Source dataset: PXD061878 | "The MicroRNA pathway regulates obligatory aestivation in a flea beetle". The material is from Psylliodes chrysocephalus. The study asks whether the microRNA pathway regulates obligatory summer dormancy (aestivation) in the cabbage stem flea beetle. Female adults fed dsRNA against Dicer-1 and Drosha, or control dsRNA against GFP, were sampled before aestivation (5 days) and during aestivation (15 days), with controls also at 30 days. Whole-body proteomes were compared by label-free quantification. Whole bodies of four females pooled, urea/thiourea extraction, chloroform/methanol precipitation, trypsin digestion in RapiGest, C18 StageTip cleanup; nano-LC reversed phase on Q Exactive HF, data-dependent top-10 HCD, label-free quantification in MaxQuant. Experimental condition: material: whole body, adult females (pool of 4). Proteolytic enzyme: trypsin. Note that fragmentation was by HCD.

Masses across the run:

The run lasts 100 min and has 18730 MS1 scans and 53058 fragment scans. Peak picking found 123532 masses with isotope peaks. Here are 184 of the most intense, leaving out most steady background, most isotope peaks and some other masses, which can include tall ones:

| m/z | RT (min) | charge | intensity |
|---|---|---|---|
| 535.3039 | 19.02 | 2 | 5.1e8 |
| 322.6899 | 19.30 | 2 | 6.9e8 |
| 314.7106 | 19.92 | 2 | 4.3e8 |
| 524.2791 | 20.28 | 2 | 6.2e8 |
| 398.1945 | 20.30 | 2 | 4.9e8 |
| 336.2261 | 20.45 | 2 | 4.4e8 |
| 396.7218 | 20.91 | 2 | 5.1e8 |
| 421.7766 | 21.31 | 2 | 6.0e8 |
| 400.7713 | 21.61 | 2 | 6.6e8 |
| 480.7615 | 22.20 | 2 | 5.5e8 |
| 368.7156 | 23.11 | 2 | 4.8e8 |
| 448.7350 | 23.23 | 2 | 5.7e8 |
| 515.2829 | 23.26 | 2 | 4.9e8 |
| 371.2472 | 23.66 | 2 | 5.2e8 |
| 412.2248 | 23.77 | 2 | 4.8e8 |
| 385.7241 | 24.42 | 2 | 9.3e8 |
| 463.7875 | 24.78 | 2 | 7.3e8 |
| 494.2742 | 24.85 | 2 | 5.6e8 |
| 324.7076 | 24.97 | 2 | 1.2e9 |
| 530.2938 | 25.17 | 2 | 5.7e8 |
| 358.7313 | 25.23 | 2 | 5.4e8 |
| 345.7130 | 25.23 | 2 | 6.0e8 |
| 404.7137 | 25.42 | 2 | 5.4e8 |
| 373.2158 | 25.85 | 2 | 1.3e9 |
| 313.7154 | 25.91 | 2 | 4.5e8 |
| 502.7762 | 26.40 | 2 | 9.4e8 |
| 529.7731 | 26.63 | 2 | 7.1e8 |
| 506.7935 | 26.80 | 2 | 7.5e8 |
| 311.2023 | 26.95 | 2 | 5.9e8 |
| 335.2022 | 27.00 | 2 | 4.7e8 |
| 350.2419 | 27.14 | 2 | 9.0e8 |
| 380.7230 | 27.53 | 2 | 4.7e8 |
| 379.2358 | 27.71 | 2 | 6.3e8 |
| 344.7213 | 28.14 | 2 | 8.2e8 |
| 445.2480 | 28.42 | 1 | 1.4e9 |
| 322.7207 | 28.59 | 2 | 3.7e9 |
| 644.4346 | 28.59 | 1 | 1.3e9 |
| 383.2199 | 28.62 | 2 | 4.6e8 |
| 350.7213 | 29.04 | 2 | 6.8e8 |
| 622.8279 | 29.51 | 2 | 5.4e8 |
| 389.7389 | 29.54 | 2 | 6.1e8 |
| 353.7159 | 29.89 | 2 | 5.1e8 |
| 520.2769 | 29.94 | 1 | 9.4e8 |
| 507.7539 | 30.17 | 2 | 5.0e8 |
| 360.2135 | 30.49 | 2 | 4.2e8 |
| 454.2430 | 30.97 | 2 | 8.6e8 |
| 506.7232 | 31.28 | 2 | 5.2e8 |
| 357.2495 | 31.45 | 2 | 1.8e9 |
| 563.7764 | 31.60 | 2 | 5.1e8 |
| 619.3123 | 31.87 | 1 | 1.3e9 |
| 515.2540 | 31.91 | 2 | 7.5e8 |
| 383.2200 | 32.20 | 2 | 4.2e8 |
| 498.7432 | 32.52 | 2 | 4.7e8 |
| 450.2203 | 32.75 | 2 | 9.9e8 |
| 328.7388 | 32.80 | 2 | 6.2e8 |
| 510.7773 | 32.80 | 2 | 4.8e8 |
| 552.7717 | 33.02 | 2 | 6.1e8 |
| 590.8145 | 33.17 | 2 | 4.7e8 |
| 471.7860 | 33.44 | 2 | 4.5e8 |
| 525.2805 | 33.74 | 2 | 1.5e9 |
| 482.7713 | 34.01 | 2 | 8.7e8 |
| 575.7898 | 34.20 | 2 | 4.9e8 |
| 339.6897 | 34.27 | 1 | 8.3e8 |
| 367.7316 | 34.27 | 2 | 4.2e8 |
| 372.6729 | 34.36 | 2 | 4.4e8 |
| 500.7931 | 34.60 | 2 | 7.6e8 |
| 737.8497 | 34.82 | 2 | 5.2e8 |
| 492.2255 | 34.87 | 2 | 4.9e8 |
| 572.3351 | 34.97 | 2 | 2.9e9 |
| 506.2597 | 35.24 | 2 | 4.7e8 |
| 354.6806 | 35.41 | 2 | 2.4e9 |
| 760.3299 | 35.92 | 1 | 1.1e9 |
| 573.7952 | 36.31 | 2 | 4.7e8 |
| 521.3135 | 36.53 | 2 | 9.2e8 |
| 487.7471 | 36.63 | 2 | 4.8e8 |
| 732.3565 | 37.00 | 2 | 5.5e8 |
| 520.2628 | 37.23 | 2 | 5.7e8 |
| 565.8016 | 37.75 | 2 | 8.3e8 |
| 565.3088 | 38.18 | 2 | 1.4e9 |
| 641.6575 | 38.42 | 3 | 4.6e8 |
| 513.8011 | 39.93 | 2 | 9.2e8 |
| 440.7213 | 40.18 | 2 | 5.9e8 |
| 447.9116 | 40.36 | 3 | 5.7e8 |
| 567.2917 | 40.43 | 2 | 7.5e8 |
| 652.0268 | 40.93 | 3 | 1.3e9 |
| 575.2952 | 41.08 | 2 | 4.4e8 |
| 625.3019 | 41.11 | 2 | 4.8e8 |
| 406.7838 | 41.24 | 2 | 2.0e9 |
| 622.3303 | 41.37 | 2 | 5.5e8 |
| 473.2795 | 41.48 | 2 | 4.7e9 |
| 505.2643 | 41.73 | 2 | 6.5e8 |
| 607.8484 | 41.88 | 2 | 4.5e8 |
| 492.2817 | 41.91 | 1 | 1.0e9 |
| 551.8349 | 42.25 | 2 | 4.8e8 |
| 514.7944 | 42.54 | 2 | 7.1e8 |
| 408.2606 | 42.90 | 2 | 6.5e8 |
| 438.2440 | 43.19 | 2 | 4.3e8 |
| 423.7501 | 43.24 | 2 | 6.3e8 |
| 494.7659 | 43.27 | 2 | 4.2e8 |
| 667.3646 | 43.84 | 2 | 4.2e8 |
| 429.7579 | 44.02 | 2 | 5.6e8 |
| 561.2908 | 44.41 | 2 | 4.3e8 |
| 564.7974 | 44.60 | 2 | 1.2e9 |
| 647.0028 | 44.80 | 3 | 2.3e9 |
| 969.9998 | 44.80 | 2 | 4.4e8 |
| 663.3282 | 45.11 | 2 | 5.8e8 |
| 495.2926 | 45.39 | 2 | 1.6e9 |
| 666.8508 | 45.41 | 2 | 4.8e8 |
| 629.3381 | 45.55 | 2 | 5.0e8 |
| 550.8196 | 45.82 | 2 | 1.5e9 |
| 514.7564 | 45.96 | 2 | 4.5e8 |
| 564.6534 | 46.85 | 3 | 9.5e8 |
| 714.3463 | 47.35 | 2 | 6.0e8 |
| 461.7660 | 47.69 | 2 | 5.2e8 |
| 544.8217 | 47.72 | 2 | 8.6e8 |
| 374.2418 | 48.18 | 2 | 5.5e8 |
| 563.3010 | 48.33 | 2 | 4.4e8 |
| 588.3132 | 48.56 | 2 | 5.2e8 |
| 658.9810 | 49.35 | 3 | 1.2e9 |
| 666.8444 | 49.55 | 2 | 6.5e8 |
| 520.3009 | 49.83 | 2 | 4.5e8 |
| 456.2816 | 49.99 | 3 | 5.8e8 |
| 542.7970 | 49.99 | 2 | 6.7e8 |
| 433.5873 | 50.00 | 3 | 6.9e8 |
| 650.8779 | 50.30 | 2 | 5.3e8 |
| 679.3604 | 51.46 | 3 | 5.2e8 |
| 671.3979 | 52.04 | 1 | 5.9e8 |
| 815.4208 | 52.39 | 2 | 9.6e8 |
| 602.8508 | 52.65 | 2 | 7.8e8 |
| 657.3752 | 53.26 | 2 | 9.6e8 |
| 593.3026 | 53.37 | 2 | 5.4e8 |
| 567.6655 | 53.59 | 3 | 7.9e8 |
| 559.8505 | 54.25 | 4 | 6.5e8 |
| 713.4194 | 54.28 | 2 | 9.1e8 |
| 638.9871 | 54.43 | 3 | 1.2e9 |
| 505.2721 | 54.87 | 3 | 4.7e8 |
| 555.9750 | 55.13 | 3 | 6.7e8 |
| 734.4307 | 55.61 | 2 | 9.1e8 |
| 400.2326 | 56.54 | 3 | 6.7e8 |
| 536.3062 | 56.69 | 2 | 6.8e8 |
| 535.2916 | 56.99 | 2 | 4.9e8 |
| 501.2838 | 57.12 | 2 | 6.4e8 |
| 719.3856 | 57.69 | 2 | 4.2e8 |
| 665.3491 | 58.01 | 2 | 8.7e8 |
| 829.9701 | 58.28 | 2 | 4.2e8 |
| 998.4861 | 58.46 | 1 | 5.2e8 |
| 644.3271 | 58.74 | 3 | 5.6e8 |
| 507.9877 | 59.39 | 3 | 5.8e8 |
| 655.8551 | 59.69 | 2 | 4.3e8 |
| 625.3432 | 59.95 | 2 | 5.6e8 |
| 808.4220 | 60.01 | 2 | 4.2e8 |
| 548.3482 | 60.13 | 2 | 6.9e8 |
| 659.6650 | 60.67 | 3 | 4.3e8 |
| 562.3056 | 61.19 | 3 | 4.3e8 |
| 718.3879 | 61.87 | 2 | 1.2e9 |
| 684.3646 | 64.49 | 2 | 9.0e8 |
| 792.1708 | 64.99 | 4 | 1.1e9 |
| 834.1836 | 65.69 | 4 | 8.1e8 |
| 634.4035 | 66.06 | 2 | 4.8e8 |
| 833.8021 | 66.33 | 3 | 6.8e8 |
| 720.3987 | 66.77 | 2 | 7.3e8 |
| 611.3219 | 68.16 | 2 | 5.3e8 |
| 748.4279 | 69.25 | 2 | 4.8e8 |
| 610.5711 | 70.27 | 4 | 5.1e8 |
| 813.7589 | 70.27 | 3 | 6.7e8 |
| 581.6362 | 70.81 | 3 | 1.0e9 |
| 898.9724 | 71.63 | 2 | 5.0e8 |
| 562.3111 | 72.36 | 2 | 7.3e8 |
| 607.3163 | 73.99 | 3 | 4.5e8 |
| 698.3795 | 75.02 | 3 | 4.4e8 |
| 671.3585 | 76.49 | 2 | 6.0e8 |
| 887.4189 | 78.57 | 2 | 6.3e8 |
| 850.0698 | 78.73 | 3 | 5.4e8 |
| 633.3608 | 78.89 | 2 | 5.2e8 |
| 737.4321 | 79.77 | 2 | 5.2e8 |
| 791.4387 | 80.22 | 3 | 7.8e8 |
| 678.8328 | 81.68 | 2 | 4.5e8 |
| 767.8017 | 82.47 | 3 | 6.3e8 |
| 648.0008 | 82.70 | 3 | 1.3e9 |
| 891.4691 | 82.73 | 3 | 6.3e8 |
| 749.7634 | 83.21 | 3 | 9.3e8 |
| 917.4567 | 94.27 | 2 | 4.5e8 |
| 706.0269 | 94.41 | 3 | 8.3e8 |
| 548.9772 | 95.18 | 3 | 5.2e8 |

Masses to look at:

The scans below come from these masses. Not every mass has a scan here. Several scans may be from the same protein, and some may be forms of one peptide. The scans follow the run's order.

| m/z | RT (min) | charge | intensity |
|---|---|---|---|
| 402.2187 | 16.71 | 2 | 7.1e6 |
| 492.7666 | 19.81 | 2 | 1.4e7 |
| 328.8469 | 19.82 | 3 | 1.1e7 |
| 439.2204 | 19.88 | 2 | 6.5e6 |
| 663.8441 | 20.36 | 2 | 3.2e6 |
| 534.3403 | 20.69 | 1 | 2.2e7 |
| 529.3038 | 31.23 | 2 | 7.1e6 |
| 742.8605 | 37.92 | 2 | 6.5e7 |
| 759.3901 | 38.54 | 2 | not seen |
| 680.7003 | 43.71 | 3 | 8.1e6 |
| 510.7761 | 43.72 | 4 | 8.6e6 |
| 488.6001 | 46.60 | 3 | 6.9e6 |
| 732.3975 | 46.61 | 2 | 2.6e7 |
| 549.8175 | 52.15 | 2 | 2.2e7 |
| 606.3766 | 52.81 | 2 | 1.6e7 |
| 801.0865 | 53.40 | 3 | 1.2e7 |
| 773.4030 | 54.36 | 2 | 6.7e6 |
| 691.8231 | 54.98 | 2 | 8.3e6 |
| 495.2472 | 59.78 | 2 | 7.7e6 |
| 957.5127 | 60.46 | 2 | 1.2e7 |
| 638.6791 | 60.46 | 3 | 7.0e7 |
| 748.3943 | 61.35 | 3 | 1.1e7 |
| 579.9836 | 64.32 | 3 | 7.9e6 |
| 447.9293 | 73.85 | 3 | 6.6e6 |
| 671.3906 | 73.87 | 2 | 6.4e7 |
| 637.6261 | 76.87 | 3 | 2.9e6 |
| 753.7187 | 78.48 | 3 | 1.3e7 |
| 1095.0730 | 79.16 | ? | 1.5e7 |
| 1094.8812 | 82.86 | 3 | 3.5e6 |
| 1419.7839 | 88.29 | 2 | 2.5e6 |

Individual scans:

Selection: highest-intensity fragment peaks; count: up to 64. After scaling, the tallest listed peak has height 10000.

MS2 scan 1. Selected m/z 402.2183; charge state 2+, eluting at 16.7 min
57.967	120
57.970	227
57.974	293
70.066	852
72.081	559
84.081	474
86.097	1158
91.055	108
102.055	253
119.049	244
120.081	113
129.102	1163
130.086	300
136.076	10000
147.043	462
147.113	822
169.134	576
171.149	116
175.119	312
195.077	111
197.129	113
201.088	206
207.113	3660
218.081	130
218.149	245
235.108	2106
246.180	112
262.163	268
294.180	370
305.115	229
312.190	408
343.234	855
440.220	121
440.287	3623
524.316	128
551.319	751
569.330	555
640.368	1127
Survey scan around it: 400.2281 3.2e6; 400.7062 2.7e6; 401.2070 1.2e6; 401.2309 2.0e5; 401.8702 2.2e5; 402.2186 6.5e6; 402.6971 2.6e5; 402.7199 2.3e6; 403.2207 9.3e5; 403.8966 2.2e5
Possible sequences:
1. YAEPPVK (99%)
Fragment ions: 70.066 -> P immonium; 72.081 -> V immonium; 84.081 -> K-NH3 immonium; 102.055 -> E immonium; 129.102 -> y1-H2O; 130.086 -> y1-NH3; 136.076 -> Y immonium; 147.113 -> y1; 169.134 -> internal-PV-CO; 197.129 -> internal-PV; 201.088 -> internal-AE; 207.113 -> a2; 235.108 -> b2; 246.180 -> y2; 294.180 -> internal-PPV; 343.234 -> y3; 440.287 -> y4; 551.319 -> y5-H2O; 569.330 -> y5; 640.368 -> y6

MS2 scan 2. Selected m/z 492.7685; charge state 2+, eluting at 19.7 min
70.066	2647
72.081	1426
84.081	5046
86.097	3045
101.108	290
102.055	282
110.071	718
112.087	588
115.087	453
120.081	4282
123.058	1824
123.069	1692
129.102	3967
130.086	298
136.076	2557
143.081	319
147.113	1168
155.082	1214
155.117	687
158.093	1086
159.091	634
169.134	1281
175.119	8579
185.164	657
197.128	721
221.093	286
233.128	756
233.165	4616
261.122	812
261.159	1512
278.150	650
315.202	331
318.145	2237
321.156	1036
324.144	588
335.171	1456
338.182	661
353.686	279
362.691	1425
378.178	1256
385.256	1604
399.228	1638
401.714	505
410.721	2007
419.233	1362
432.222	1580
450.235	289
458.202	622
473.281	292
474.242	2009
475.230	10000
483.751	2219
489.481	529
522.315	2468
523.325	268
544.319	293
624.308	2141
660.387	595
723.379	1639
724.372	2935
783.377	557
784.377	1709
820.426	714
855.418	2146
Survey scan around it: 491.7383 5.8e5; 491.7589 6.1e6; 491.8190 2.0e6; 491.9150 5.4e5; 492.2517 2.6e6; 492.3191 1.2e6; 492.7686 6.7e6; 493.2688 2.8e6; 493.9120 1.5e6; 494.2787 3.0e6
Possible sequences:
1. FLSDHPIR (70%)
2. FIERTYR (25%)
Fragment ions for the first candidate: 70.066 -> P immonium; 86.097 -> L/I immonium; 110.071 -> H immonium; 112.087 -> R-NH3 immonium; 120.081 -> F immonium; 158.093 -> y1-NH3; 175.119 -> y1; 233.165 -> a2; 261.159 -> b2; 353.686 -> y6-H2O 2+; 362.691 -> y6 2+; 385.256 -> y3; 410.721 -> y7-NH3 2+; 419.233 -> y7 2+; 522.315 -> y4; 724.372 -> y6; 820.426 -> y7-NH3

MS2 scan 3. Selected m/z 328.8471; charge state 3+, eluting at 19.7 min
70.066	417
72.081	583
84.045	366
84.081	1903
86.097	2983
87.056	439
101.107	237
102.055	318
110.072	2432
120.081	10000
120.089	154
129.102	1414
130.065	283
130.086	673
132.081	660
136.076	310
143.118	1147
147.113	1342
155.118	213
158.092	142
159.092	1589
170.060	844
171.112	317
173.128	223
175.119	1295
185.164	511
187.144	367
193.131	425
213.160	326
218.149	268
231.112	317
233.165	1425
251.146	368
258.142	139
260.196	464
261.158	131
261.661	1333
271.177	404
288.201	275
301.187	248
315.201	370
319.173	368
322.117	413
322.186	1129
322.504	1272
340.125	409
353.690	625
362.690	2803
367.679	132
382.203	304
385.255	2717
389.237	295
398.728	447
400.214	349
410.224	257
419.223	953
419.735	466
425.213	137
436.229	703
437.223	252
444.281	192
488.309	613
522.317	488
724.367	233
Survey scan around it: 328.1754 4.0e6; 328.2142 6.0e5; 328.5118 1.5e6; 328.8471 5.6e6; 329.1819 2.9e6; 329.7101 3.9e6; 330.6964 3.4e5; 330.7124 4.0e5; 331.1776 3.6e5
Possible sequences:
1. FLSDHPIR (99%)
Fragment ions: 70.066 -> P immonium; 86.097 -> L/I immonium; 110.072 -> H immonium; 120.081 -> F immonium; 158.092 -> y1-NH3; 175.119 -> y1; 193.131 -> y3 2+; 233.165 -> a2; 261.158 -> b2; 261.661 -> y4 2+; 271.177 -> y2-NH3; 288.201 -> y2; 319.173 -> y5 2+; 340.125 -> internal-SDH; 353.690 -> y6-H2O 2+; 362.690 -> y6 2+; 385.255 -> y3; 410.224 -> y7-H2O 2+; 522.317 -> y4; 724.367 -> y6

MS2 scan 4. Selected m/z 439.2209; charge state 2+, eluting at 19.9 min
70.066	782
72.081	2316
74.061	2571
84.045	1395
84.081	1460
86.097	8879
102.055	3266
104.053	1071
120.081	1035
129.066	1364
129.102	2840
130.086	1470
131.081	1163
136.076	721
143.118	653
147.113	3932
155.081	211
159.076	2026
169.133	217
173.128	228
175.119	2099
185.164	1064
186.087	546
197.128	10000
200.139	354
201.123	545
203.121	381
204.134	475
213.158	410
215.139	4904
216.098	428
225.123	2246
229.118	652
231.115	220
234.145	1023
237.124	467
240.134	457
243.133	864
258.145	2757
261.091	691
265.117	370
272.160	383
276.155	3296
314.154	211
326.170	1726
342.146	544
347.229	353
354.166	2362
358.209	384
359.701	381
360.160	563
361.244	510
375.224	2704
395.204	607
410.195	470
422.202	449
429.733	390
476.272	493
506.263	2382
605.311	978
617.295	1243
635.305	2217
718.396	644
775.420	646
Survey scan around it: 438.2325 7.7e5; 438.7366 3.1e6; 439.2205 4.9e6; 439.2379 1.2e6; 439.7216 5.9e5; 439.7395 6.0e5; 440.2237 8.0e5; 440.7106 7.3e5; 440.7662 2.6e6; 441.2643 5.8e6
Possible sequences:
1. EIEMVEK (90%)
Fragment ions: 72.081 -> V immonium; 84.045 -> E-H2O immonium; 84.081 -> K-NH3 immonium; 86.097 -> L/I immonium; 102.055 -> a1; 104.053 -> M immonium; 129.102 -> y1-H2O; 130.086 -> y1-NH3; 147.113 -> y1; 201.123 -> internal-VE-CO; 203.121 -> internal-MV-CO; 215.139 -> a2; 225.123 -> b2-H2O; 229.118 -> internal-VE; 231.115 -> internal-MV; 243.133 -> b2; 258.145 -> y2-H2O; 261.091 -> internal-EM; 276.155 -> y2; 342.146 -> internal-EMV-H2O; 354.166 -> b3-H2O; 360.160 -> internal-EMV; 375.224 -> y3; 506.263 -> y4; 617.295 -> y5-H2O; 635.305 -> y5

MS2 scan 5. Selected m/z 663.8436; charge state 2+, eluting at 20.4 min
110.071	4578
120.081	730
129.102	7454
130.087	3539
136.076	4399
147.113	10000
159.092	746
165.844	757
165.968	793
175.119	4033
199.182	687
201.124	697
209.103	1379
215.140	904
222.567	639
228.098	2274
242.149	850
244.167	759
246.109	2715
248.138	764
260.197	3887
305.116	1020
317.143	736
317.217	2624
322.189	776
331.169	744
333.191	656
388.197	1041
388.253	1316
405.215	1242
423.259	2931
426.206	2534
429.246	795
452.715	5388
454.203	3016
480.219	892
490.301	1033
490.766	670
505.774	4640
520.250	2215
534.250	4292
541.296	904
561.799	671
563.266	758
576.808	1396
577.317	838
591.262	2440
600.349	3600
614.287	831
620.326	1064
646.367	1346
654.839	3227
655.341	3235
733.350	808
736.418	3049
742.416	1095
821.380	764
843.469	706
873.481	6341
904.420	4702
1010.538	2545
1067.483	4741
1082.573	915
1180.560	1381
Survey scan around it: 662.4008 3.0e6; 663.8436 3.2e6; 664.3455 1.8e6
Possible sequences:
1. SSAAHHALEYLK (99%)
Fragment ions: 110.071 -> H immonium; 129.102 -> y1-H2O; 130.087 -> y1-NH3; 136.076 -> Y immonium; 147.113 -> y1; 209.103 -> internal-AH; 228.098 -> b3-H2O; 246.109 -> b3; 260.197 -> y2; 317.143 -> b4; 322.189 -> internal-HAL; 388.197 -> b8 2+; 423.259 -> y3; 426.206 -> a5; 452.715 -> b9 2+; 454.203 -> b5; 505.774 -> y8 2+; 534.250 -> b10 2+; 541.296 -> y9 2+; 563.266 -> a6; 576.808 -> y10 2+; 591.262 -> b6; 620.326 -> y11 2+; 654.839 -> precursor-H2O 2+; 655.341 -> precursor-NH3 2+; 736.418 -> y6; 873.481 -> y7; 904.420 -> b9; 1010.538 -> y8; 1067.483 -> b10; 1180.560 -> b11

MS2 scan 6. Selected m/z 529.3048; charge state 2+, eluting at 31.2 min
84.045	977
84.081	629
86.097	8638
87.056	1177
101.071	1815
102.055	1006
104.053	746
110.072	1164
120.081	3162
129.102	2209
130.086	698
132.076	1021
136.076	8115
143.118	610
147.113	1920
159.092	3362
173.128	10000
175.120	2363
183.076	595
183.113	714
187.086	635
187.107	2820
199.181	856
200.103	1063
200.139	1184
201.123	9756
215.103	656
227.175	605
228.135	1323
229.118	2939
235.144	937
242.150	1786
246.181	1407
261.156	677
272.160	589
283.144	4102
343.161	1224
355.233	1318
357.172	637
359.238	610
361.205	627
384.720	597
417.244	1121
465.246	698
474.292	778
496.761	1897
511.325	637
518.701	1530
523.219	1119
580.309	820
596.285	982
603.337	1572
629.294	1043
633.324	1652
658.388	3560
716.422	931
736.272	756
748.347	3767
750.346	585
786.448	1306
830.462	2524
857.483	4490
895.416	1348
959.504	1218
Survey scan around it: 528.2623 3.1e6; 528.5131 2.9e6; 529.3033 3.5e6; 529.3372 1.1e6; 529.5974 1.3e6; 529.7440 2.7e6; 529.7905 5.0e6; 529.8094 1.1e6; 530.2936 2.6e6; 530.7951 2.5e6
Possible sequences:
1. TVAQGLEALR (99%)
Fragment ions: 84.045 -> E-H2O immonium; 86.097 -> L/I immonium; 101.071 -> Q immonium; 102.055 -> E immonium; 173.128 -> a2; 175.120 -> y1; 183.113 -> b2-H2O; 201.123 -> b2; 272.160 -> b3; 359.238 -> y3; 384.720 -> y7-H2O 2+; 658.388 -> y6; 786.448 -> y7; 857.483 -> y8
Looks chimeric with: VENIELDVK, 2+, precursor 529.79. Ions: 147.113 -> y1; 229.118 -> b2; 246.181 -> y2; 343.161 -> b3; 361.205 -> y3; 474.292 -> y4; 603.337 -> y5; 716.422 -> y6; 830.462 -> y7; 959.504 -> y8

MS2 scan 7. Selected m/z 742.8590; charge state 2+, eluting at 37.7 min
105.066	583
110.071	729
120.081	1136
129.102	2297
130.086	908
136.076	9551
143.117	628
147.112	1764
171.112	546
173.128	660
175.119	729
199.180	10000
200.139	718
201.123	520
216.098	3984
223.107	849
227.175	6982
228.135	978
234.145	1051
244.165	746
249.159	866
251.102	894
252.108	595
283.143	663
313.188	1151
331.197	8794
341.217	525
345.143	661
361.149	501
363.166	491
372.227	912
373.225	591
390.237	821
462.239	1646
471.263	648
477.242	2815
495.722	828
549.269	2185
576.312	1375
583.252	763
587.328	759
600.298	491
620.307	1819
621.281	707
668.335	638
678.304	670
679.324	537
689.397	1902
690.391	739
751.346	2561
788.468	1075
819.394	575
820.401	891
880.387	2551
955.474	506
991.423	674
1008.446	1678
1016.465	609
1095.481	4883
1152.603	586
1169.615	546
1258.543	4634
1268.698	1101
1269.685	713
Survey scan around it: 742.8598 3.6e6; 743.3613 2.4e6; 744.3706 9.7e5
Possible sequences:
1. LLYSQEMASMPSK (99%)
Fragment ions: 129.102 -> y1-H2O; 130.086 -> y1-NH3; 136.076 -> Y immonium; 147.112 -> y1; 199.180 -> a2; 216.098 -> internal-SQ; 223.107 -> internal-YS-CO; 227.175 -> b2; 234.145 -> y2; 251.102 -> internal-YS; 313.188 -> y3-H2O; 331.197 -> y3; 345.143 -> internal-SQE; 372.227 -> b3-H2O; 390.237 -> b3; 462.239 -> y4; 495.722 -> y9-H2O 2+; 549.269 -> y5; 620.307 -> y6; 751.346 -> y7; 880.387 -> y8; 991.423 -> y9-NH3; 1008.446 -> y9; 1095.481 -> y10; 1258.543 -> y11

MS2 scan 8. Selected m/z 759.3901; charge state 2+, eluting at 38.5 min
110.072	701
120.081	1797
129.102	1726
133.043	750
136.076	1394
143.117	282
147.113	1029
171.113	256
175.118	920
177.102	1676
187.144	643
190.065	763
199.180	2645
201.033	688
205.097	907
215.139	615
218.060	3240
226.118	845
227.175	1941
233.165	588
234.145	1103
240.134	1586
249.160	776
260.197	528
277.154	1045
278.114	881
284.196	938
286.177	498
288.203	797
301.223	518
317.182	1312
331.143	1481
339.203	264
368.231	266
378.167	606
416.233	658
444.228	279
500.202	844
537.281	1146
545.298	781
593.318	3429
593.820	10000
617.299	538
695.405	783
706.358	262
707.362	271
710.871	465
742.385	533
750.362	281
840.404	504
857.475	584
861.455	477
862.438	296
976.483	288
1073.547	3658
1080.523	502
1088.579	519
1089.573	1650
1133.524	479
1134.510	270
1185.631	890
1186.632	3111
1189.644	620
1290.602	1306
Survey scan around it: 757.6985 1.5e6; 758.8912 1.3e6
Possible sequences:
1. ILGC[Carbamidomethyl]PDDTTANIVK picked at isotope +1 (90%)
Fragment ions: 129.102 -> y1-H2O; 133.043 -> C(cam) immonium; 147.113 -> y1; 199.180 -> a2; 227.175 -> b2; 284.196 -> b3; 331.143 -> internal-LGC[Carbamidomethyl]; 416.233 -> a4; 444.228 -> b4; 537.281 -> y10 2+; 617.299 -> y11 2+; 861.455 -> y8; 976.483 -> y9; 1073.547 -> y10; 1290.602 -> y12

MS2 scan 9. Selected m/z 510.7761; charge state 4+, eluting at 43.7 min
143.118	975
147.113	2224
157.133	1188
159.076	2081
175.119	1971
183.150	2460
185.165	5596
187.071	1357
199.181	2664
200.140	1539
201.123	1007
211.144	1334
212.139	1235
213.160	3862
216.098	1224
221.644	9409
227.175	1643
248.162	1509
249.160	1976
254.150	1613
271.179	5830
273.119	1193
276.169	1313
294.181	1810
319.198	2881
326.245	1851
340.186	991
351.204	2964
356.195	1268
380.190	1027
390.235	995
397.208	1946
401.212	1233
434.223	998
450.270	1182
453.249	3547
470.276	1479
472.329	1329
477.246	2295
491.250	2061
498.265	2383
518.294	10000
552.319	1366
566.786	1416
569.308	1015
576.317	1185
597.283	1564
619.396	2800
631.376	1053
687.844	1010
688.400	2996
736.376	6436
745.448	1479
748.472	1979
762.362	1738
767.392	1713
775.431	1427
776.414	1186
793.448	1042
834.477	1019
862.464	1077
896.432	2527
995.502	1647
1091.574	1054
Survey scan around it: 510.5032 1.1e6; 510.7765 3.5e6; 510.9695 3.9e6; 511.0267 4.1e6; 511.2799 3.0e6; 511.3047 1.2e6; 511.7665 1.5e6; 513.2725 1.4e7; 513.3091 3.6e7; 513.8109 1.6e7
Possible sequences:
1. FKPPVPIEHVEGIYDATK (99%)
Fragment ions: 147.113 -> y1; 248.162 -> y2; 276.169 -> b2; 294.181 -> internal-PPV; 319.198 -> y3; 340.186 -> internal-PIE; 356.195 -> b3-NH3; 380.190 -> internal-IEH; 434.223 -> y4; 453.249 -> b4-NH3; 470.276 -> b4; 477.246 -> internal-PIEH; 491.250 -> y13 3+; 498.265 -> y9 2+; 552.319 -> b5-NH3; 566.786 -> y10 2+; 576.317 -> internal-PIEHV; 597.283 -> y5; 687.844 -> y12 2+; 736.376 -> y13 2+; 767.392 -> y7; 896.432 -> y8; 995.502 -> y9

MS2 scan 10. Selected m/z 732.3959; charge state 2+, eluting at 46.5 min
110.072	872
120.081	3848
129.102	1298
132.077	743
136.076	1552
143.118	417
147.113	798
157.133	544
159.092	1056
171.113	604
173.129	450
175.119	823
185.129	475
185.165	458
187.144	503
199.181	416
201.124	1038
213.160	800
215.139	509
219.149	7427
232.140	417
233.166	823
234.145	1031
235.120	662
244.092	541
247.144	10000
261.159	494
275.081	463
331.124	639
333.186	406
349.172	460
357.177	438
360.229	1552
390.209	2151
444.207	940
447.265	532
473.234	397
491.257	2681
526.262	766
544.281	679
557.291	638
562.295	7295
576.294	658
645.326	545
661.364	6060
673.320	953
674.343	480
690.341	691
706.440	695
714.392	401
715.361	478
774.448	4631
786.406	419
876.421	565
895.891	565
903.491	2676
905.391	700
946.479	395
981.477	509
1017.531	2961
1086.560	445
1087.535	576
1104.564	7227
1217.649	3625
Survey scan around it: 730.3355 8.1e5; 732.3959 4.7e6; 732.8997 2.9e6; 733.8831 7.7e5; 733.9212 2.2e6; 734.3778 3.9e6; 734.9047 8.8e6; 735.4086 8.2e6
Possible sequences:
1. VFLSNELVATGTGR (99%)
Fragment ions: 120.081 -> F immonium; 143.118 -> internal-VA-CO; 171.113 -> internal-VA; 173.129 -> internal-LS-CO; 175.119 -> y1; 185.165 -> internal-LV-CO; 201.124 -> internal-LS; 213.160 -> internal-LV; 219.149 -> a2; 232.140 -> y2; 233.166 -> internal-FL-CO; 244.092 -> internal-NE; 247.144 -> b2; 261.159 -> internal-FL; 331.124 -> internal-SNE; 333.186 -> y3; 357.177 -> internal-NEL; 360.229 -> b3; 390.209 -> y4; 444.207 -> internal-LSNE; 447.265 -> b4; 491.257 -> y5; 544.281 -> b5-NH3; 562.295 -> y6; 661.364 -> y7; 673.320 -> b6-NH3; 674.343 -> y13-NH3 2+; 690.341 -> b6; 774.448 -> y8; 786.406 -> b7-NH3; 903.491 -> y9; 1017.531 -> y10; 1086.560 -> y11-H2O; 1087.535 -> y11-NH3; 1104.564 -> y11; 1217.649 -> y12

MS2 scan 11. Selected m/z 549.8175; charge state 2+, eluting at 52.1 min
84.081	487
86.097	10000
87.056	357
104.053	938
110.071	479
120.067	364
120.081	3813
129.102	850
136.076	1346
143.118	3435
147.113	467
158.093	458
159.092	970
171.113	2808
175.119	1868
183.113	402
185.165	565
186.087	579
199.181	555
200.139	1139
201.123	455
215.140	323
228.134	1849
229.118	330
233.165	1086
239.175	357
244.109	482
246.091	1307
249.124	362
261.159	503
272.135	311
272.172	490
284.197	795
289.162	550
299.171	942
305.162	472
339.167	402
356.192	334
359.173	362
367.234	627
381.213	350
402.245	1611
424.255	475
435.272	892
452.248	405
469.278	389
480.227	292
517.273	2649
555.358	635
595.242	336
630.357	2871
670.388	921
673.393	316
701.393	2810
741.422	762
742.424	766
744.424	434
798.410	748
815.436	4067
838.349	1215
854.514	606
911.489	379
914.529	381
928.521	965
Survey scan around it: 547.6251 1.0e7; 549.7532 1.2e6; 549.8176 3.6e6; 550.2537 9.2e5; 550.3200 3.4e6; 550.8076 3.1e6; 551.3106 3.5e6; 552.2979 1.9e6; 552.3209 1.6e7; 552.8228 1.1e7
Possible sequences:
1. GLLNALDINR (99%)
Fragment ions: 86.097 -> L/I immonium; 87.056 -> N immonium; 143.118 -> a2; 158.093 -> y1-NH3; 171.113 -> b2; 175.119 -> y1; 186.087 -> internal-NA; 200.139 -> internal-LN-CO; 201.123 -> internal-LD-CO; 228.134 -> internal-LN; 229.118 -> internal-LD; 272.135 -> y2-NH3; 284.197 -> b3; 289.162 -> y2; 299.171 -> internal-LNA; 381.213 -> b4-NH3; 402.245 -> y3; 452.248 -> b5-NH3; 469.278 -> b5; 517.273 -> y4; 630.357 -> y5; 701.393 -> y6; 798.410 -> y7-NH3; 815.436 -> y7; 911.489 -> y8-NH3; 928.521 -> y8
Looks chimeric with: MNLADALVPR, 2+, precursor 550.30. Ions: 246.091 -> b2; 272.172 -> y2; 359.173 -> b3; 555.358 -> y5; 670.388 -> y6; 741.422 -> y7; 854.514 -> y8

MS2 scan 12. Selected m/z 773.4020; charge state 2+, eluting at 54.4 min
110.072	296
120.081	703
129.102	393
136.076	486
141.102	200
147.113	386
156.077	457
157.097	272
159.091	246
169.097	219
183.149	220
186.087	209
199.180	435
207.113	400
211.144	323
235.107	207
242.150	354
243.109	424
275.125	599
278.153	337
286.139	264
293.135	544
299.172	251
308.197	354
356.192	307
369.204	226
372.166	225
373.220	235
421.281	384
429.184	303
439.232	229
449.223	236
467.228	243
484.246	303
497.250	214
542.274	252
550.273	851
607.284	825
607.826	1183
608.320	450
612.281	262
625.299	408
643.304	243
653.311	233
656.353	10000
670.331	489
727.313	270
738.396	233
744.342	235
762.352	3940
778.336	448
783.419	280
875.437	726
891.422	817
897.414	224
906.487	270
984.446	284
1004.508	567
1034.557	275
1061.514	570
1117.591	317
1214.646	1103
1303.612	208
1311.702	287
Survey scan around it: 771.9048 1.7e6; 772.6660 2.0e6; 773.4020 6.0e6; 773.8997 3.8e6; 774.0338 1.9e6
Possible sequences:
1. FSPPLIINEEQMK (99%)
Fragment ions: 120.081 -> F immonium; 129.102 -> y1-H2O; 147.113 -> y1; 183.149 -> internal-PL-CO; 207.113 -> a2; 211.144 -> internal-PL; 235.107 -> b2; 278.153 -> y2; 308.197 -> internal-PPL; 421.281 -> internal-PPLI; 607.826 -> y10 2+; 656.353 -> y11 2+; 778.336 -> y6; 891.422 -> y7; 1004.508 -> y8; 1117.591 -> y9; 1214.646 -> y10; 1311.702 -> y11

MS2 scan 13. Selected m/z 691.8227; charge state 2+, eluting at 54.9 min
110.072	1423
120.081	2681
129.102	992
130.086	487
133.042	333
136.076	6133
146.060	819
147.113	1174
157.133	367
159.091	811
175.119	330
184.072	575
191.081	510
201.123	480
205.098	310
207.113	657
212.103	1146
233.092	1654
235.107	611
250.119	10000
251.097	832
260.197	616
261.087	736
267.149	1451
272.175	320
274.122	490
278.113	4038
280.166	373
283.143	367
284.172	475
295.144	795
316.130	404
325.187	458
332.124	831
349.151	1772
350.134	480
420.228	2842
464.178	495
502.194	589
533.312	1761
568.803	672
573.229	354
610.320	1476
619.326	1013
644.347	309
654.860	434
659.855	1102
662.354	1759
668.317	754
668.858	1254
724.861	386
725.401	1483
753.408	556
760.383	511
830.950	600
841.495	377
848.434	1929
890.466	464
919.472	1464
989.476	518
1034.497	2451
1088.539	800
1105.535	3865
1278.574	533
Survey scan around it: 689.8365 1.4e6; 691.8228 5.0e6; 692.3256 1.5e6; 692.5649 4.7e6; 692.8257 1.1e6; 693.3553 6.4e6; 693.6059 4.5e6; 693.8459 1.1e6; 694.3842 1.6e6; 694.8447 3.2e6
Possible sequences:
1. NYADAWEIC[Carbamidomethyl]LK (99%)
Fragment ions: 129.102 -> y1-H2O; 130.086 -> y1-NH3; 133.042 -> C(cam) immonium; 136.076 -> Y immonium; 147.113 -> y1; 159.091 -> W immonium; 207.113 -> internal-YA-CO; 235.107 -> internal-YA; 250.119 -> a2; 260.197 -> y2; 261.087 -> b2-NH3; 274.122 -> internal-IC[Carbamidomethyl]; 278.113 -> b2; 316.130 -> internal-WE; 332.124 -> b3-NH3; 349.151 -> b3; 350.134 -> internal-YAD; 420.228 -> y3; 464.178 -> b4; 502.194 -> internal-DAWE; 533.312 -> y4; 644.347 -> y5-H2O; 662.354 -> y5; 848.434 -> y6; 919.472 -> y7; 1034.497 -> y8; 1105.535 -> y9

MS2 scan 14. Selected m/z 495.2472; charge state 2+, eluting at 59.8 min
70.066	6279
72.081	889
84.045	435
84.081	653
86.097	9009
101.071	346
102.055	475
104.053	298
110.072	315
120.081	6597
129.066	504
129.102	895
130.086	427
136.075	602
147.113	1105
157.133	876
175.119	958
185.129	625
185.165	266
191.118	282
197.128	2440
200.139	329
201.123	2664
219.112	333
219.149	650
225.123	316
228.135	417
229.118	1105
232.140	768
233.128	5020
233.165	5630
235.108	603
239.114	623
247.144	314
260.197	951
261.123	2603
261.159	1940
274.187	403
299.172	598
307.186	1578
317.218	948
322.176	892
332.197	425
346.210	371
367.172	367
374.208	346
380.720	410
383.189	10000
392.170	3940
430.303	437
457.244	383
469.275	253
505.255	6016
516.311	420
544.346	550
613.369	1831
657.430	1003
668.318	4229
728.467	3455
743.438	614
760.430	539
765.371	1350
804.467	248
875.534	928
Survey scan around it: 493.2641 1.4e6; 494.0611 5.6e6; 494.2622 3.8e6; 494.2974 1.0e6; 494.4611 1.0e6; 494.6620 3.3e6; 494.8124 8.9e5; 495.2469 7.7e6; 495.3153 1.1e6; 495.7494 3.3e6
Possible sequences:
1. [Gln->pyro-Glu]-QIPYIC[Carbamidomethyl]GR (99%)
Fragment ions: 70.066 -> P immonium; 84.045 -> a1; 86.097 -> L/I immonium; 101.071 -> Q immonium; 136.075 -> Y immonium; 175.119 -> y1; 197.128 -> a2; 225.123 -> b2; 232.140 -> y2; 233.128 -> internal-PY-CO; 261.123 -> internal-PY; 322.176 -> b3; 374.208 -> internal-IPY; 383.189 -> y6 2+; 392.170 -> y3; 505.255 -> y4; 668.318 -> y5; 765.371 -> y6

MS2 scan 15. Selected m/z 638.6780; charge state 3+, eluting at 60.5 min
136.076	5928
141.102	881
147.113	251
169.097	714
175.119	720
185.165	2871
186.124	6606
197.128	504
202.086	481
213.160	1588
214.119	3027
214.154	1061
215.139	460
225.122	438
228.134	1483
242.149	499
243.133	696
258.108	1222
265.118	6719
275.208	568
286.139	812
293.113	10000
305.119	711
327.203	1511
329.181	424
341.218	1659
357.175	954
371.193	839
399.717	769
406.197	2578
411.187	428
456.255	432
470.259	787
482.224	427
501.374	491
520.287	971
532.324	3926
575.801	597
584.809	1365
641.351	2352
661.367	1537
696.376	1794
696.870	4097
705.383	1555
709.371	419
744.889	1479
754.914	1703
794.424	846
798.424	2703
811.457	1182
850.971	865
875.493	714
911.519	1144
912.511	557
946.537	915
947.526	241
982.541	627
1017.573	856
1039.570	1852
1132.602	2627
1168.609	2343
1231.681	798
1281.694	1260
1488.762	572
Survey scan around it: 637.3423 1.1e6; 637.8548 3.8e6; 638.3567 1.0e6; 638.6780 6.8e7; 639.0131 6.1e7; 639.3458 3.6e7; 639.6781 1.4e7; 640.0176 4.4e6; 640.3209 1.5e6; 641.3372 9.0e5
Possible sequences:
1. YELVQIEGAIHEPIFR (99%)
Fragment ions: 136.076 -> Y immonium; 175.119 -> y1; 185.165 -> internal-LV-CO; 213.160 -> internal-LV; 214.154 -> internal-QI-CO; 215.139 -> internal-EL-CO; 225.122 -> internal-EL-H2O; 228.134 -> internal-VQ; 242.149 -> internal-QI; 243.133 -> internal-EL; 258.108 -> internal-EGA; 265.118 -> a2; 293.113 -> b2; 341.218 -> internal-LVQ; 371.193 -> internal-QIE; 399.717 -> y6 2+; 406.197 -> b3; 456.255 -> y7 2+; 470.259 -> internal-ELVQ; 520.287 -> y9 2+; 532.324 -> y4; 575.801 -> y10-H2O 2+; 584.809 -> y10 2+; 641.351 -> y11 2+; 661.367 -> y5; 696.376 -> y12-H2O 2+; 696.870 -> y12-NH3 2+; 705.383 -> y12 2+; 754.914 -> y13 2+; 798.424 -> y6; 811.457 -> y14 2+; 982.541 -> y8; 1039.570 -> y9; 1168.609 -> y10; 1281.694 -> y11

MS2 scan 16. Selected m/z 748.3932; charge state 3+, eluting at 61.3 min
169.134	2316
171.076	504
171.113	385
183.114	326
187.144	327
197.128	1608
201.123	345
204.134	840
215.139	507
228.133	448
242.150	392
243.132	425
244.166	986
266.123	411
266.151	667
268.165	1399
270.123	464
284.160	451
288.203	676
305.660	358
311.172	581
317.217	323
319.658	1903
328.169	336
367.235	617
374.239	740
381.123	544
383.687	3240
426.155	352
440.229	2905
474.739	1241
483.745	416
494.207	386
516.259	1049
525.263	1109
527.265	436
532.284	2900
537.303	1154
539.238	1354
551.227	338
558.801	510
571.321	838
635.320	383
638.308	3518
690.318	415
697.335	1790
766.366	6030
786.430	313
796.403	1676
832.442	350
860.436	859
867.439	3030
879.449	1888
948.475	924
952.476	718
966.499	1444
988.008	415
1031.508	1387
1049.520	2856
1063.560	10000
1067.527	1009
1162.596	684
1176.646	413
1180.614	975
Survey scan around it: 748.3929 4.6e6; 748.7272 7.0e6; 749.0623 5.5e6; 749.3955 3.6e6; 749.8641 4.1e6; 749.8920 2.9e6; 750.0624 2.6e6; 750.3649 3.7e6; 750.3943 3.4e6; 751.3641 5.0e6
Possible sequences:
1. HQC[Carbamidomethyl]LVQLSTLPVAVC[Carbamidomethyl]YGIGK (99%)
Fragment ions: 169.134 -> internal-PV-CO; 171.113 -> internal-VA; 183.114 -> internal-LS-H2O; 187.144 -> internal-TL-CO; 197.128 -> internal-PV; 201.123 -> internal-LS; 204.134 -> y2; 215.139 -> internal-TL; 228.133 -> internal-VQ; 242.150 -> internal-QL; 266.123 -> b2; 268.165 -> internal-PVA; 270.123 -> b4 2+; 317.217 -> y3; 319.658 -> b5 2+; 367.235 -> internal-PVAV; 374.239 -> y4; 381.123 -> internal-C[Carbamidomethyl]YG; 383.687 -> b6 2+; 426.155 -> b3; 440.229 -> b7 2+; 474.739 -> b8-H2O 2+; 483.745 -> b8 2+; 494.207 -> internal-AVC[Carbamidomethyl]Y; 525.263 -> b9-H2O 2+; 527.265 -> internal-PVAVC[Carbamidomethyl]; 532.284 -> y10 2+; 537.303 -> y5; 539.238 -> b4; 638.308 -> b5; 697.335 -> y6; 766.366 -> b6; 796.403 -> y7; 867.439 -> y8; 879.449 -> b7; 948.475 -> b8-H2O; 1049.520 -> b9-H2O; 1063.560 -> y10; 1067.527 -> b9; 1162.596 -> b10-H2O; 1176.646 -> y11; 1180.614 -> b10

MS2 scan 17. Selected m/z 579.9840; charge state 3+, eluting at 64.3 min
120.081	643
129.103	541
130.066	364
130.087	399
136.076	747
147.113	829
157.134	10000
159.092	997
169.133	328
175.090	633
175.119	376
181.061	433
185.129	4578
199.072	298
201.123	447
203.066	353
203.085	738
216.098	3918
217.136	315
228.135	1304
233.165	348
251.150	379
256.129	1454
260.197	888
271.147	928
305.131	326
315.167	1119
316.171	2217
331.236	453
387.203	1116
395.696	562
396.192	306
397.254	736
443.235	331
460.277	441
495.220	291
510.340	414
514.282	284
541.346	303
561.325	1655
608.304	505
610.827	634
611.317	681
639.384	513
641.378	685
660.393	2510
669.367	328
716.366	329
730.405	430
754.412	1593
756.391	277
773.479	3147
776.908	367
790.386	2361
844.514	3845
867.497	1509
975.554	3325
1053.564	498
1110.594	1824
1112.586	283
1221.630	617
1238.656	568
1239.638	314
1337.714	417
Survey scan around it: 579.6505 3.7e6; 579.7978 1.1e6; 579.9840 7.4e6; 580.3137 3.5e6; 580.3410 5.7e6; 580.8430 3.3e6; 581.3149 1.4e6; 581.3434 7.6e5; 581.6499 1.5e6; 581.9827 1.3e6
Possible sequences: no reliable match
Several fragments fit a peptide of similar m/z: ALMALVTEALK, 2+, precursor 580.34. Ions: 147.113 -> y1; 185.129 -> b2; 260.197 -> y2; 316.171 -> b3; 331.236 -> y3; 387.203 -> b4; 460.277 -> y4; 561.325 -> y5; 660.393 -> y6; 773.479 -> y7; 844.514 -> y8; 975.554 -> y9

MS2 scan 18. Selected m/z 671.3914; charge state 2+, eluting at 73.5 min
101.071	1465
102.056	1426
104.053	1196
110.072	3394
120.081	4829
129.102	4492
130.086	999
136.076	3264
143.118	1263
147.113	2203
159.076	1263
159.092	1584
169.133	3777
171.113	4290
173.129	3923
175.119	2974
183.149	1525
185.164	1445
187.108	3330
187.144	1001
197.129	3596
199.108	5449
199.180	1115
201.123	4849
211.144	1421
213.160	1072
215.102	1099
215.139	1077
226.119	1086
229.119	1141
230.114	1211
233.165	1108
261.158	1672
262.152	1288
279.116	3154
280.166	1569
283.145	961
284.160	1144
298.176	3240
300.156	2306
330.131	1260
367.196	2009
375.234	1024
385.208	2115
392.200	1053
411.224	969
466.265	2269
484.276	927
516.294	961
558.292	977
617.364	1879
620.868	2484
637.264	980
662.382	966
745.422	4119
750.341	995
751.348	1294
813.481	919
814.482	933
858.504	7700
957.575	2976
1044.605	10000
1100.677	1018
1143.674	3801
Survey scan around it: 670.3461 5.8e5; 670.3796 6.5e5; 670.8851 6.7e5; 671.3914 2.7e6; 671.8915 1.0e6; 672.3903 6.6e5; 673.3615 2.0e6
Possible sequences:
1. TPVSVLQELLSR (99%)
Fragment ions: 101.071 -> Q immonium; 102.056 -> E immonium; 169.133 -> internal-PV-CO; 171.113 -> a2; 173.129 -> internal-LS-CO; 175.119 -> y1; 185.164 -> internal-VL-CO; 187.108 -> internal-VS; 197.129 -> internal-PV; 199.108 -> b2; 201.123 -> internal-LS; 213.160 -> internal-VL; 262.152 -> y2; 280.166 -> b3-H2O; 284.160 -> internal-PVS; 298.176 -> b3; 367.196 -> b4-H2O; 375.234 -> y3; 385.208 -> b4; 466.265 -> b5-H2O; 484.276 -> b5; 617.364 -> y5; 620.868 -> y11 2+; 662.382 -> precursor-H2O 2+; 745.422 -> y6; 858.504 -> y7; 957.575 -> y8; 1044.605 -> y9; 1143.674 -> y10

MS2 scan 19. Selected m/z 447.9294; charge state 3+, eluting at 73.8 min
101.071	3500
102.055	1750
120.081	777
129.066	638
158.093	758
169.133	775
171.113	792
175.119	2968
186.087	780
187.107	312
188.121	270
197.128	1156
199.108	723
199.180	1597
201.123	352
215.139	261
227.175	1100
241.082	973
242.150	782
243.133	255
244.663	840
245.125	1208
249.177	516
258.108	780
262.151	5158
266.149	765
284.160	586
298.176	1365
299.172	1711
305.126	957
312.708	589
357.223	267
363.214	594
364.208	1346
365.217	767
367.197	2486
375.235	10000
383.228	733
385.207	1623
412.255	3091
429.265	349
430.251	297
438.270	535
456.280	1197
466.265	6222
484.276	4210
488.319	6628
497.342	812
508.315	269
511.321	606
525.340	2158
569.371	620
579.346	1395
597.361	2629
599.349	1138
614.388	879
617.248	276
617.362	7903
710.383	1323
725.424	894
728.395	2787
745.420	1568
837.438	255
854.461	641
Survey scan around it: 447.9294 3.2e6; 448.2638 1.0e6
The same neutral mass as scan 18, in a different charge state and at about the same time. Recurring here: that scan's b3, b4, b5, y1, y2, y3, y5 and y6.
Possible sequences:
1. TPVSVLQELLSR (99%)
Fragment ions: 101.071 -> Q immonium; 102.055 -> E immonium; 158.093 -> y1-NH3; 169.133 -> internal-PV-CO; 171.113 -> a2; 175.119 -> y1; 187.107 -> internal-VS; 188.121 -> y3 2+; 197.128 -> internal-PV; 199.108 -> b2; 199.180 -> internal-LL-CO; 201.123 -> internal-LS; 215.139 -> internal-EL-CO; 227.175 -> internal-LL; 242.150 -> internal-LQ; 243.133 -> internal-EL; 244.663 -> y4 2+; 245.125 -> y2-NH3; 258.108 -> internal-QE; 262.151 -> y2; 266.149 -> internal-PVS-H2O; 284.160 -> internal-PVS; 298.176 -> b3; 357.223 -> y3-H2O; 364.208 -> y6-H2O 2+; 367.197 -> b4-H2O; 375.235 -> y3; 383.228 -> internal-PVSV; 385.207 -> b4; 456.280 -> a5; 466.265 -> b5-H2O; 484.276 -> b5; 488.319 -> y4; 579.346 -> b6-H2O; 597.361 -> b6; 599.349 -> y5-H2O; 617.362 -> y5; 725.424 -> b7; 728.395 -> y6-NH3; 745.420 -> y6; 837.438 -> b8-NH3; 854.461 -> b8

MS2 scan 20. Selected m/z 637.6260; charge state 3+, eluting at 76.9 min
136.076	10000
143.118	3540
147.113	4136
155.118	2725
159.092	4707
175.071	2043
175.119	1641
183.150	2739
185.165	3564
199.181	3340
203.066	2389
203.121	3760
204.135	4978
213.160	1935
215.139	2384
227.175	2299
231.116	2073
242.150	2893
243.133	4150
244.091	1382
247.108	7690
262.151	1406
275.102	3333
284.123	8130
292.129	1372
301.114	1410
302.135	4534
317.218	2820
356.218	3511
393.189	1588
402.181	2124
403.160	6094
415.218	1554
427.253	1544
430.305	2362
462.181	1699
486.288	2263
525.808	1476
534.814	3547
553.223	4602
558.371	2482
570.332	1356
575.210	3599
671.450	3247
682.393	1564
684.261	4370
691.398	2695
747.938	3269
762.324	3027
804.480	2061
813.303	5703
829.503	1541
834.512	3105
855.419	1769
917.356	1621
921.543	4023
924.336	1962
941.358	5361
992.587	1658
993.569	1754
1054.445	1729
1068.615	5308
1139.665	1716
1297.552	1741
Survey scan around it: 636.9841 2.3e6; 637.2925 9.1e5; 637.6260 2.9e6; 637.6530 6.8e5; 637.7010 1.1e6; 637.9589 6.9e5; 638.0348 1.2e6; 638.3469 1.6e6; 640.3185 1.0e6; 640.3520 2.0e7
Possible sequences:
1. VMGNPIGWLQEMC[Carbamidomethyl]MSR picked at isotope +2 (99%)
Fragment ions: 159.092 -> W immonium; 175.119 -> y1; 203.121 -> a2; 231.116 -> b2; 262.151 -> y2; 393.189 -> y3; 402.181 -> b4; 462.181 -> y7-H2O 2+; 553.223 -> y4; 684.261 -> y5; 813.303 -> y6; 855.419 -> b8; 924.336 -> y7-NH3; 941.358 -> y7; 1054.445 -> y8; 1297.552 -> y10

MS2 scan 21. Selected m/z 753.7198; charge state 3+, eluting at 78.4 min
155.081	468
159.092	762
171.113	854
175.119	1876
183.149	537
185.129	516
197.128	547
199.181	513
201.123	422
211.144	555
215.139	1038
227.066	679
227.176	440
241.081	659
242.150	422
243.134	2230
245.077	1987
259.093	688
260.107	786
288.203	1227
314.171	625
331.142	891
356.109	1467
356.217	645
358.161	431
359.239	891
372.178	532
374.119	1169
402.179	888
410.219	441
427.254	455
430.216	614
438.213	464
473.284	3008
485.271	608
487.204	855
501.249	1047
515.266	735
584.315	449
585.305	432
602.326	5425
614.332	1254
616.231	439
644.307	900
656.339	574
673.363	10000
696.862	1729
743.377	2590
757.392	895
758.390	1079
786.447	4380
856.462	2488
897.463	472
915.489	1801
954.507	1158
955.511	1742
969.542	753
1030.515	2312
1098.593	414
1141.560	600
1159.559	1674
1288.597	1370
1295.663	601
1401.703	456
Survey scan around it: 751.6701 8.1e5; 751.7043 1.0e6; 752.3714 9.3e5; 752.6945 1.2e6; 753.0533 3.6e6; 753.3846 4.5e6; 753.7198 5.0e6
Possible sequences:
1. VAMQALEILEEDELAENALR picked at isotope +2 (99%)
Fragment ions: 171.113 -> b2; 175.119 -> y1; 185.129 -> internal-AL; 199.181 -> internal-IL-CO; 215.139 -> internal-LE-CO; 227.066 -> internal-ED-H2O; 227.176 -> internal-IL; 241.081 -> internal-EE-H2O; 243.134 -> internal-LE; 245.077 -> internal-ED; 259.093 -> internal-EE; 260.107 -> internal-MQ; 288.203 -> y2; 314.171 -> internal-ALE; 331.142 -> internal-AMQ; 356.109 -> internal-EED-H2O; 356.217 -> internal-LEI; 358.161 -> internal-DEL; 359.239 -> y3; 372.178 -> internal-LEE; 374.119 -> internal-EED; 402.179 -> internal-AMQA; 427.254 -> internal-ALEI; 430.216 -> b4; 473.284 -> y4; 487.204 -> internal-LEED; 501.249 -> b5; 584.315 -> y5-H2O; 585.305 -> y5-NH3; 602.326 -> y5; 614.332 -> b6; 656.339 -> y6-NH3; 673.363 -> y6; 743.377 -> b7; 786.447 -> y7; 856.462 -> b8; 915.489 -> y8; 969.542 -> b9; 1030.515 -> y9; 1098.593 -> b10; 1159.559 -> y10; 1288.597 -> y11

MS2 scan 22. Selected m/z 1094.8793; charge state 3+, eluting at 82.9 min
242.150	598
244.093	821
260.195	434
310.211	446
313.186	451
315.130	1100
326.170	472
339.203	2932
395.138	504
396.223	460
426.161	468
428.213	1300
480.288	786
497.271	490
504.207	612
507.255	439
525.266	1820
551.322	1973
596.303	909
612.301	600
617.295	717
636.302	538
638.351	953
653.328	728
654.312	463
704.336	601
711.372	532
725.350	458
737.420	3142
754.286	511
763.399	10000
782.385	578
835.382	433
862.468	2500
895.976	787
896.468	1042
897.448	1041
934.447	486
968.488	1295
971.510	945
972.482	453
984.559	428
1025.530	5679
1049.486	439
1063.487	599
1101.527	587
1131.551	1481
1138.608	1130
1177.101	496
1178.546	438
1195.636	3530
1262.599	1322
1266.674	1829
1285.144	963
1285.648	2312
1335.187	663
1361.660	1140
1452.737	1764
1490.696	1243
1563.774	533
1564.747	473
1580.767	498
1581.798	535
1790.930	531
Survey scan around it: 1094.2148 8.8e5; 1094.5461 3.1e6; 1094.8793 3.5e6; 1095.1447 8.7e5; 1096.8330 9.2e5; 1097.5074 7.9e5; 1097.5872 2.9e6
Possible sequences:
1. ALQDPLVC[Carbamidomethyl]AYMVEPIQGEAGIYVPDAGYLK picked at isotope +2 (90%)
2. ALQDPLVC[Carbamidomethyl]AYMVEPIQ[Deamidated]GEAGIYVPDAGYLK picked at isotope +1 (10%)
Fragment ions for the first candidate: 242.150 -> internal-LQ; 244.093 -> internal-QD; 260.195 -> y2; 310.211 -> internal-PLV; 313.186 -> b3; 315.130 -> internal-QGE; 326.170 -> internal-DPL; 339.203 -> internal-PIQ; 395.138 -> internal-C[Carbamidomethyl]AY; 396.223 -> internal-PIQG; 428.213 -> b4; 497.271 -> a5; 504.207 -> internal-PDAGY; 507.255 -> b5-H2O; 525.266 -> b5; 551.322 -> y5; 596.303 -> internal-PIQGEA; 617.295 -> internal-PDAGYL; 638.351 -> b6; 737.420 -> b7; 763.399 -> y7; 782.385 -> y15-NH3 2+; 862.468 -> y8; 895.976 -> y17 2+; 897.448 -> b8; 968.488 -> b9; 1025.530 -> y9; 1131.551 -> b10; 1138.608 -> y10; 1195.636 -> y11; 1262.599 -> b11; 1266.674 -> y12; 1361.660 -> b12; 1452.737 -> y14; 1490.696 -> b13; 1563.774 -> y15-NH3; 1790.930 -> y17

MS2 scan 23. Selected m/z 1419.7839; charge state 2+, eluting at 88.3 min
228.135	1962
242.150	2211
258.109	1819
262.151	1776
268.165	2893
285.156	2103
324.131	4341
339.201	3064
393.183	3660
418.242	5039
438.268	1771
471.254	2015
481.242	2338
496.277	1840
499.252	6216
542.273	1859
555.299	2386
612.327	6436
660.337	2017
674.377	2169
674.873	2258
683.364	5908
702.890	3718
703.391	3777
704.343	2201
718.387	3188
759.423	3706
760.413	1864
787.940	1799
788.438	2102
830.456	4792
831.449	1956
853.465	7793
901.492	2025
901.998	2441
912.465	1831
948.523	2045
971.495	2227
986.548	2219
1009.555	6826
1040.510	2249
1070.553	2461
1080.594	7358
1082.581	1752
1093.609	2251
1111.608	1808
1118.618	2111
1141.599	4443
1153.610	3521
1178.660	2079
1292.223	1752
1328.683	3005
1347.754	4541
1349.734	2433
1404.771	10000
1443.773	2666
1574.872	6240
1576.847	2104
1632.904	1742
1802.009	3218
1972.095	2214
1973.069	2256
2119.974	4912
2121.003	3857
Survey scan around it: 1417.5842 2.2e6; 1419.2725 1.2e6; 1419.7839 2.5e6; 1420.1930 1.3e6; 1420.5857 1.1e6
Possible sequences: unknown

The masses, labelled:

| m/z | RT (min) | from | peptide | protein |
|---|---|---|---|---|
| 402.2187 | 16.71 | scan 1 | YAEPPVK | Carboxylic ester hydrolase (A0A9P0CQY3) |
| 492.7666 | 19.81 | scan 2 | FLSDHPIR (uncertain) | Carboxylic ester hydrolase (A0A9P0CQY3), if the peptide is right |
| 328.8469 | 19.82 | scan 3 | FLSDHPIR | Carboxylic ester hydrolase (A0A9P0CQY3) |
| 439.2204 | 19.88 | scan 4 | EIEMVEK | Carboxylic ester hydrolase (A0A9P0CQY3) |
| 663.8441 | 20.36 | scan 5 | SSAAHHALEYLK | DRBM domain-containing protein (A0A9P0G787) |
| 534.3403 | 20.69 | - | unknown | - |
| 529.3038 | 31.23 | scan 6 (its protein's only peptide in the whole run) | TVAQGLEALR | Kinesin light chain (A0A9P0CLP1) (rests on one peptide) |
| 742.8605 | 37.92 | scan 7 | LLYSQEMASMPSK | DRBM domain-containing protein (A0A9P0G787) |
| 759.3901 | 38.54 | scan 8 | ILGC[Carbamidomethyl]PDDTTANIVK picked at isotope +1 | Carboxylic ester hydrolase (A0A9P0CQY3) |
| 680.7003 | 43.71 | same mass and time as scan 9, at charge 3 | FKPPVPIEHVEGIYDATK | Carboxylic ester hydrolase (A0A9P0CQY3) |
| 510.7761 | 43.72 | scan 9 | FKPPVPIEHVEGIYDATK | Carboxylic ester hydrolase (A0A9P0CQY3) |
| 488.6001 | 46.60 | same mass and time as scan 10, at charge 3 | VFLSNELVATGTGR | DRBM domain-containing protein (A0A9P0G787) |
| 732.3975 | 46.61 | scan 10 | VFLSNELVATGTGR | DRBM domain-containing protein (A0A9P0G787) |
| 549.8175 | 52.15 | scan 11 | GLLNALDINR | Ornithine aminotransferase (A0A9P0CVX1) |
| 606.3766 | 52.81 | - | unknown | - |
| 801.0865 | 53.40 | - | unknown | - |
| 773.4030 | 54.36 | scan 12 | FSPPLIINEEQMK | Ornithine aminotransferase (A0A9P0CVX1) |
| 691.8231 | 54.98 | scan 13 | NYADAWEIC[Carbamidomethyl]LK | Ornithine aminotransferase (A0A9P0CVX1) |
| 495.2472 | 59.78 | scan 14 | [Gln->pyro-Glu]-QIPYIC[Carbamidomethyl]GR | Carboxylic ester hydrolase (A0A9P0CQY3) |
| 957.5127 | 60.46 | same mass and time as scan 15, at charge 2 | YELVQIEGAIHEPIFR | DRBM domain-containing protein (A0A9P0G787) |
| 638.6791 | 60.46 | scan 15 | YELVQIEGAIHEPIFR | DRBM domain-containing protein (A0A9P0G787) |
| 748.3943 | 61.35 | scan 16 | HQC[Carbamidomethyl]LVQLSTLPVAVC[Carbamidomethyl]YGIGK | DRBM domain-containing protein (A0A9P0G787) |
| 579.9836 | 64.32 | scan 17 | unknown | - |
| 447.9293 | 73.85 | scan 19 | TPVSVLQELLSR | DRBM domain-containing protein (A0A9P0G787) |
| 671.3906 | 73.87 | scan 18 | TPVSVLQELLSR | DRBM domain-containing protein (A0A9P0G787) |
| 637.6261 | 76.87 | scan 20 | VMGNPIGWLQEMC[Carbamidomethyl]MSR picked at isotope +2 | DRBM domain-containing protein (A0A9P0G787) |
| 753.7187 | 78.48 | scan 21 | VAMQALEILEEDELAENALR picked at isotope +2 | Ornithine aminotransferase (A0A9P0CVX1) |
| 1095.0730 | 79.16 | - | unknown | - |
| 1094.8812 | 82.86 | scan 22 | ALQDPLVC[Carbamidomethyl]AYMVEPIQGEAGIYVPDAGYLK picked at isotope +2 | Ornithine aminotransferase (A0A9P0CVX1) |
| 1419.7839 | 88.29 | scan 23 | unknown | - |

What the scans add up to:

- Scans 1, 3, 4, 8, 9 and 14: 6 peptides of Carboxylic ester hydrolase (PSYICH_LOCUS8688, A0A9P0CQY3). These scans cover residues 67-73, 77-94, 268-281, 322-329, 338-345 and 494-500 of its 575 residues. Scan 2 may belong here too.
- Scans 5, 7, 10, 15, 16, 18, 19 and 20: 7 peptides of DRBM domain-containing protein (PSYICH_LOCUS886, A0A9P0G787). These scans cover residues 53-77, 84-99, 102-115, 165-180, 343-362 and 369-380 of its 385 residues.
- Scans 11, 12, 13, 21 and 22: 5 peptides of Ornithine aminotransferase (PSYICH_LOCUS10401, A0A9P0CVX1). These scans cover residues 22-51, 136-155, 182-202 and 220-232 of its 250 residues.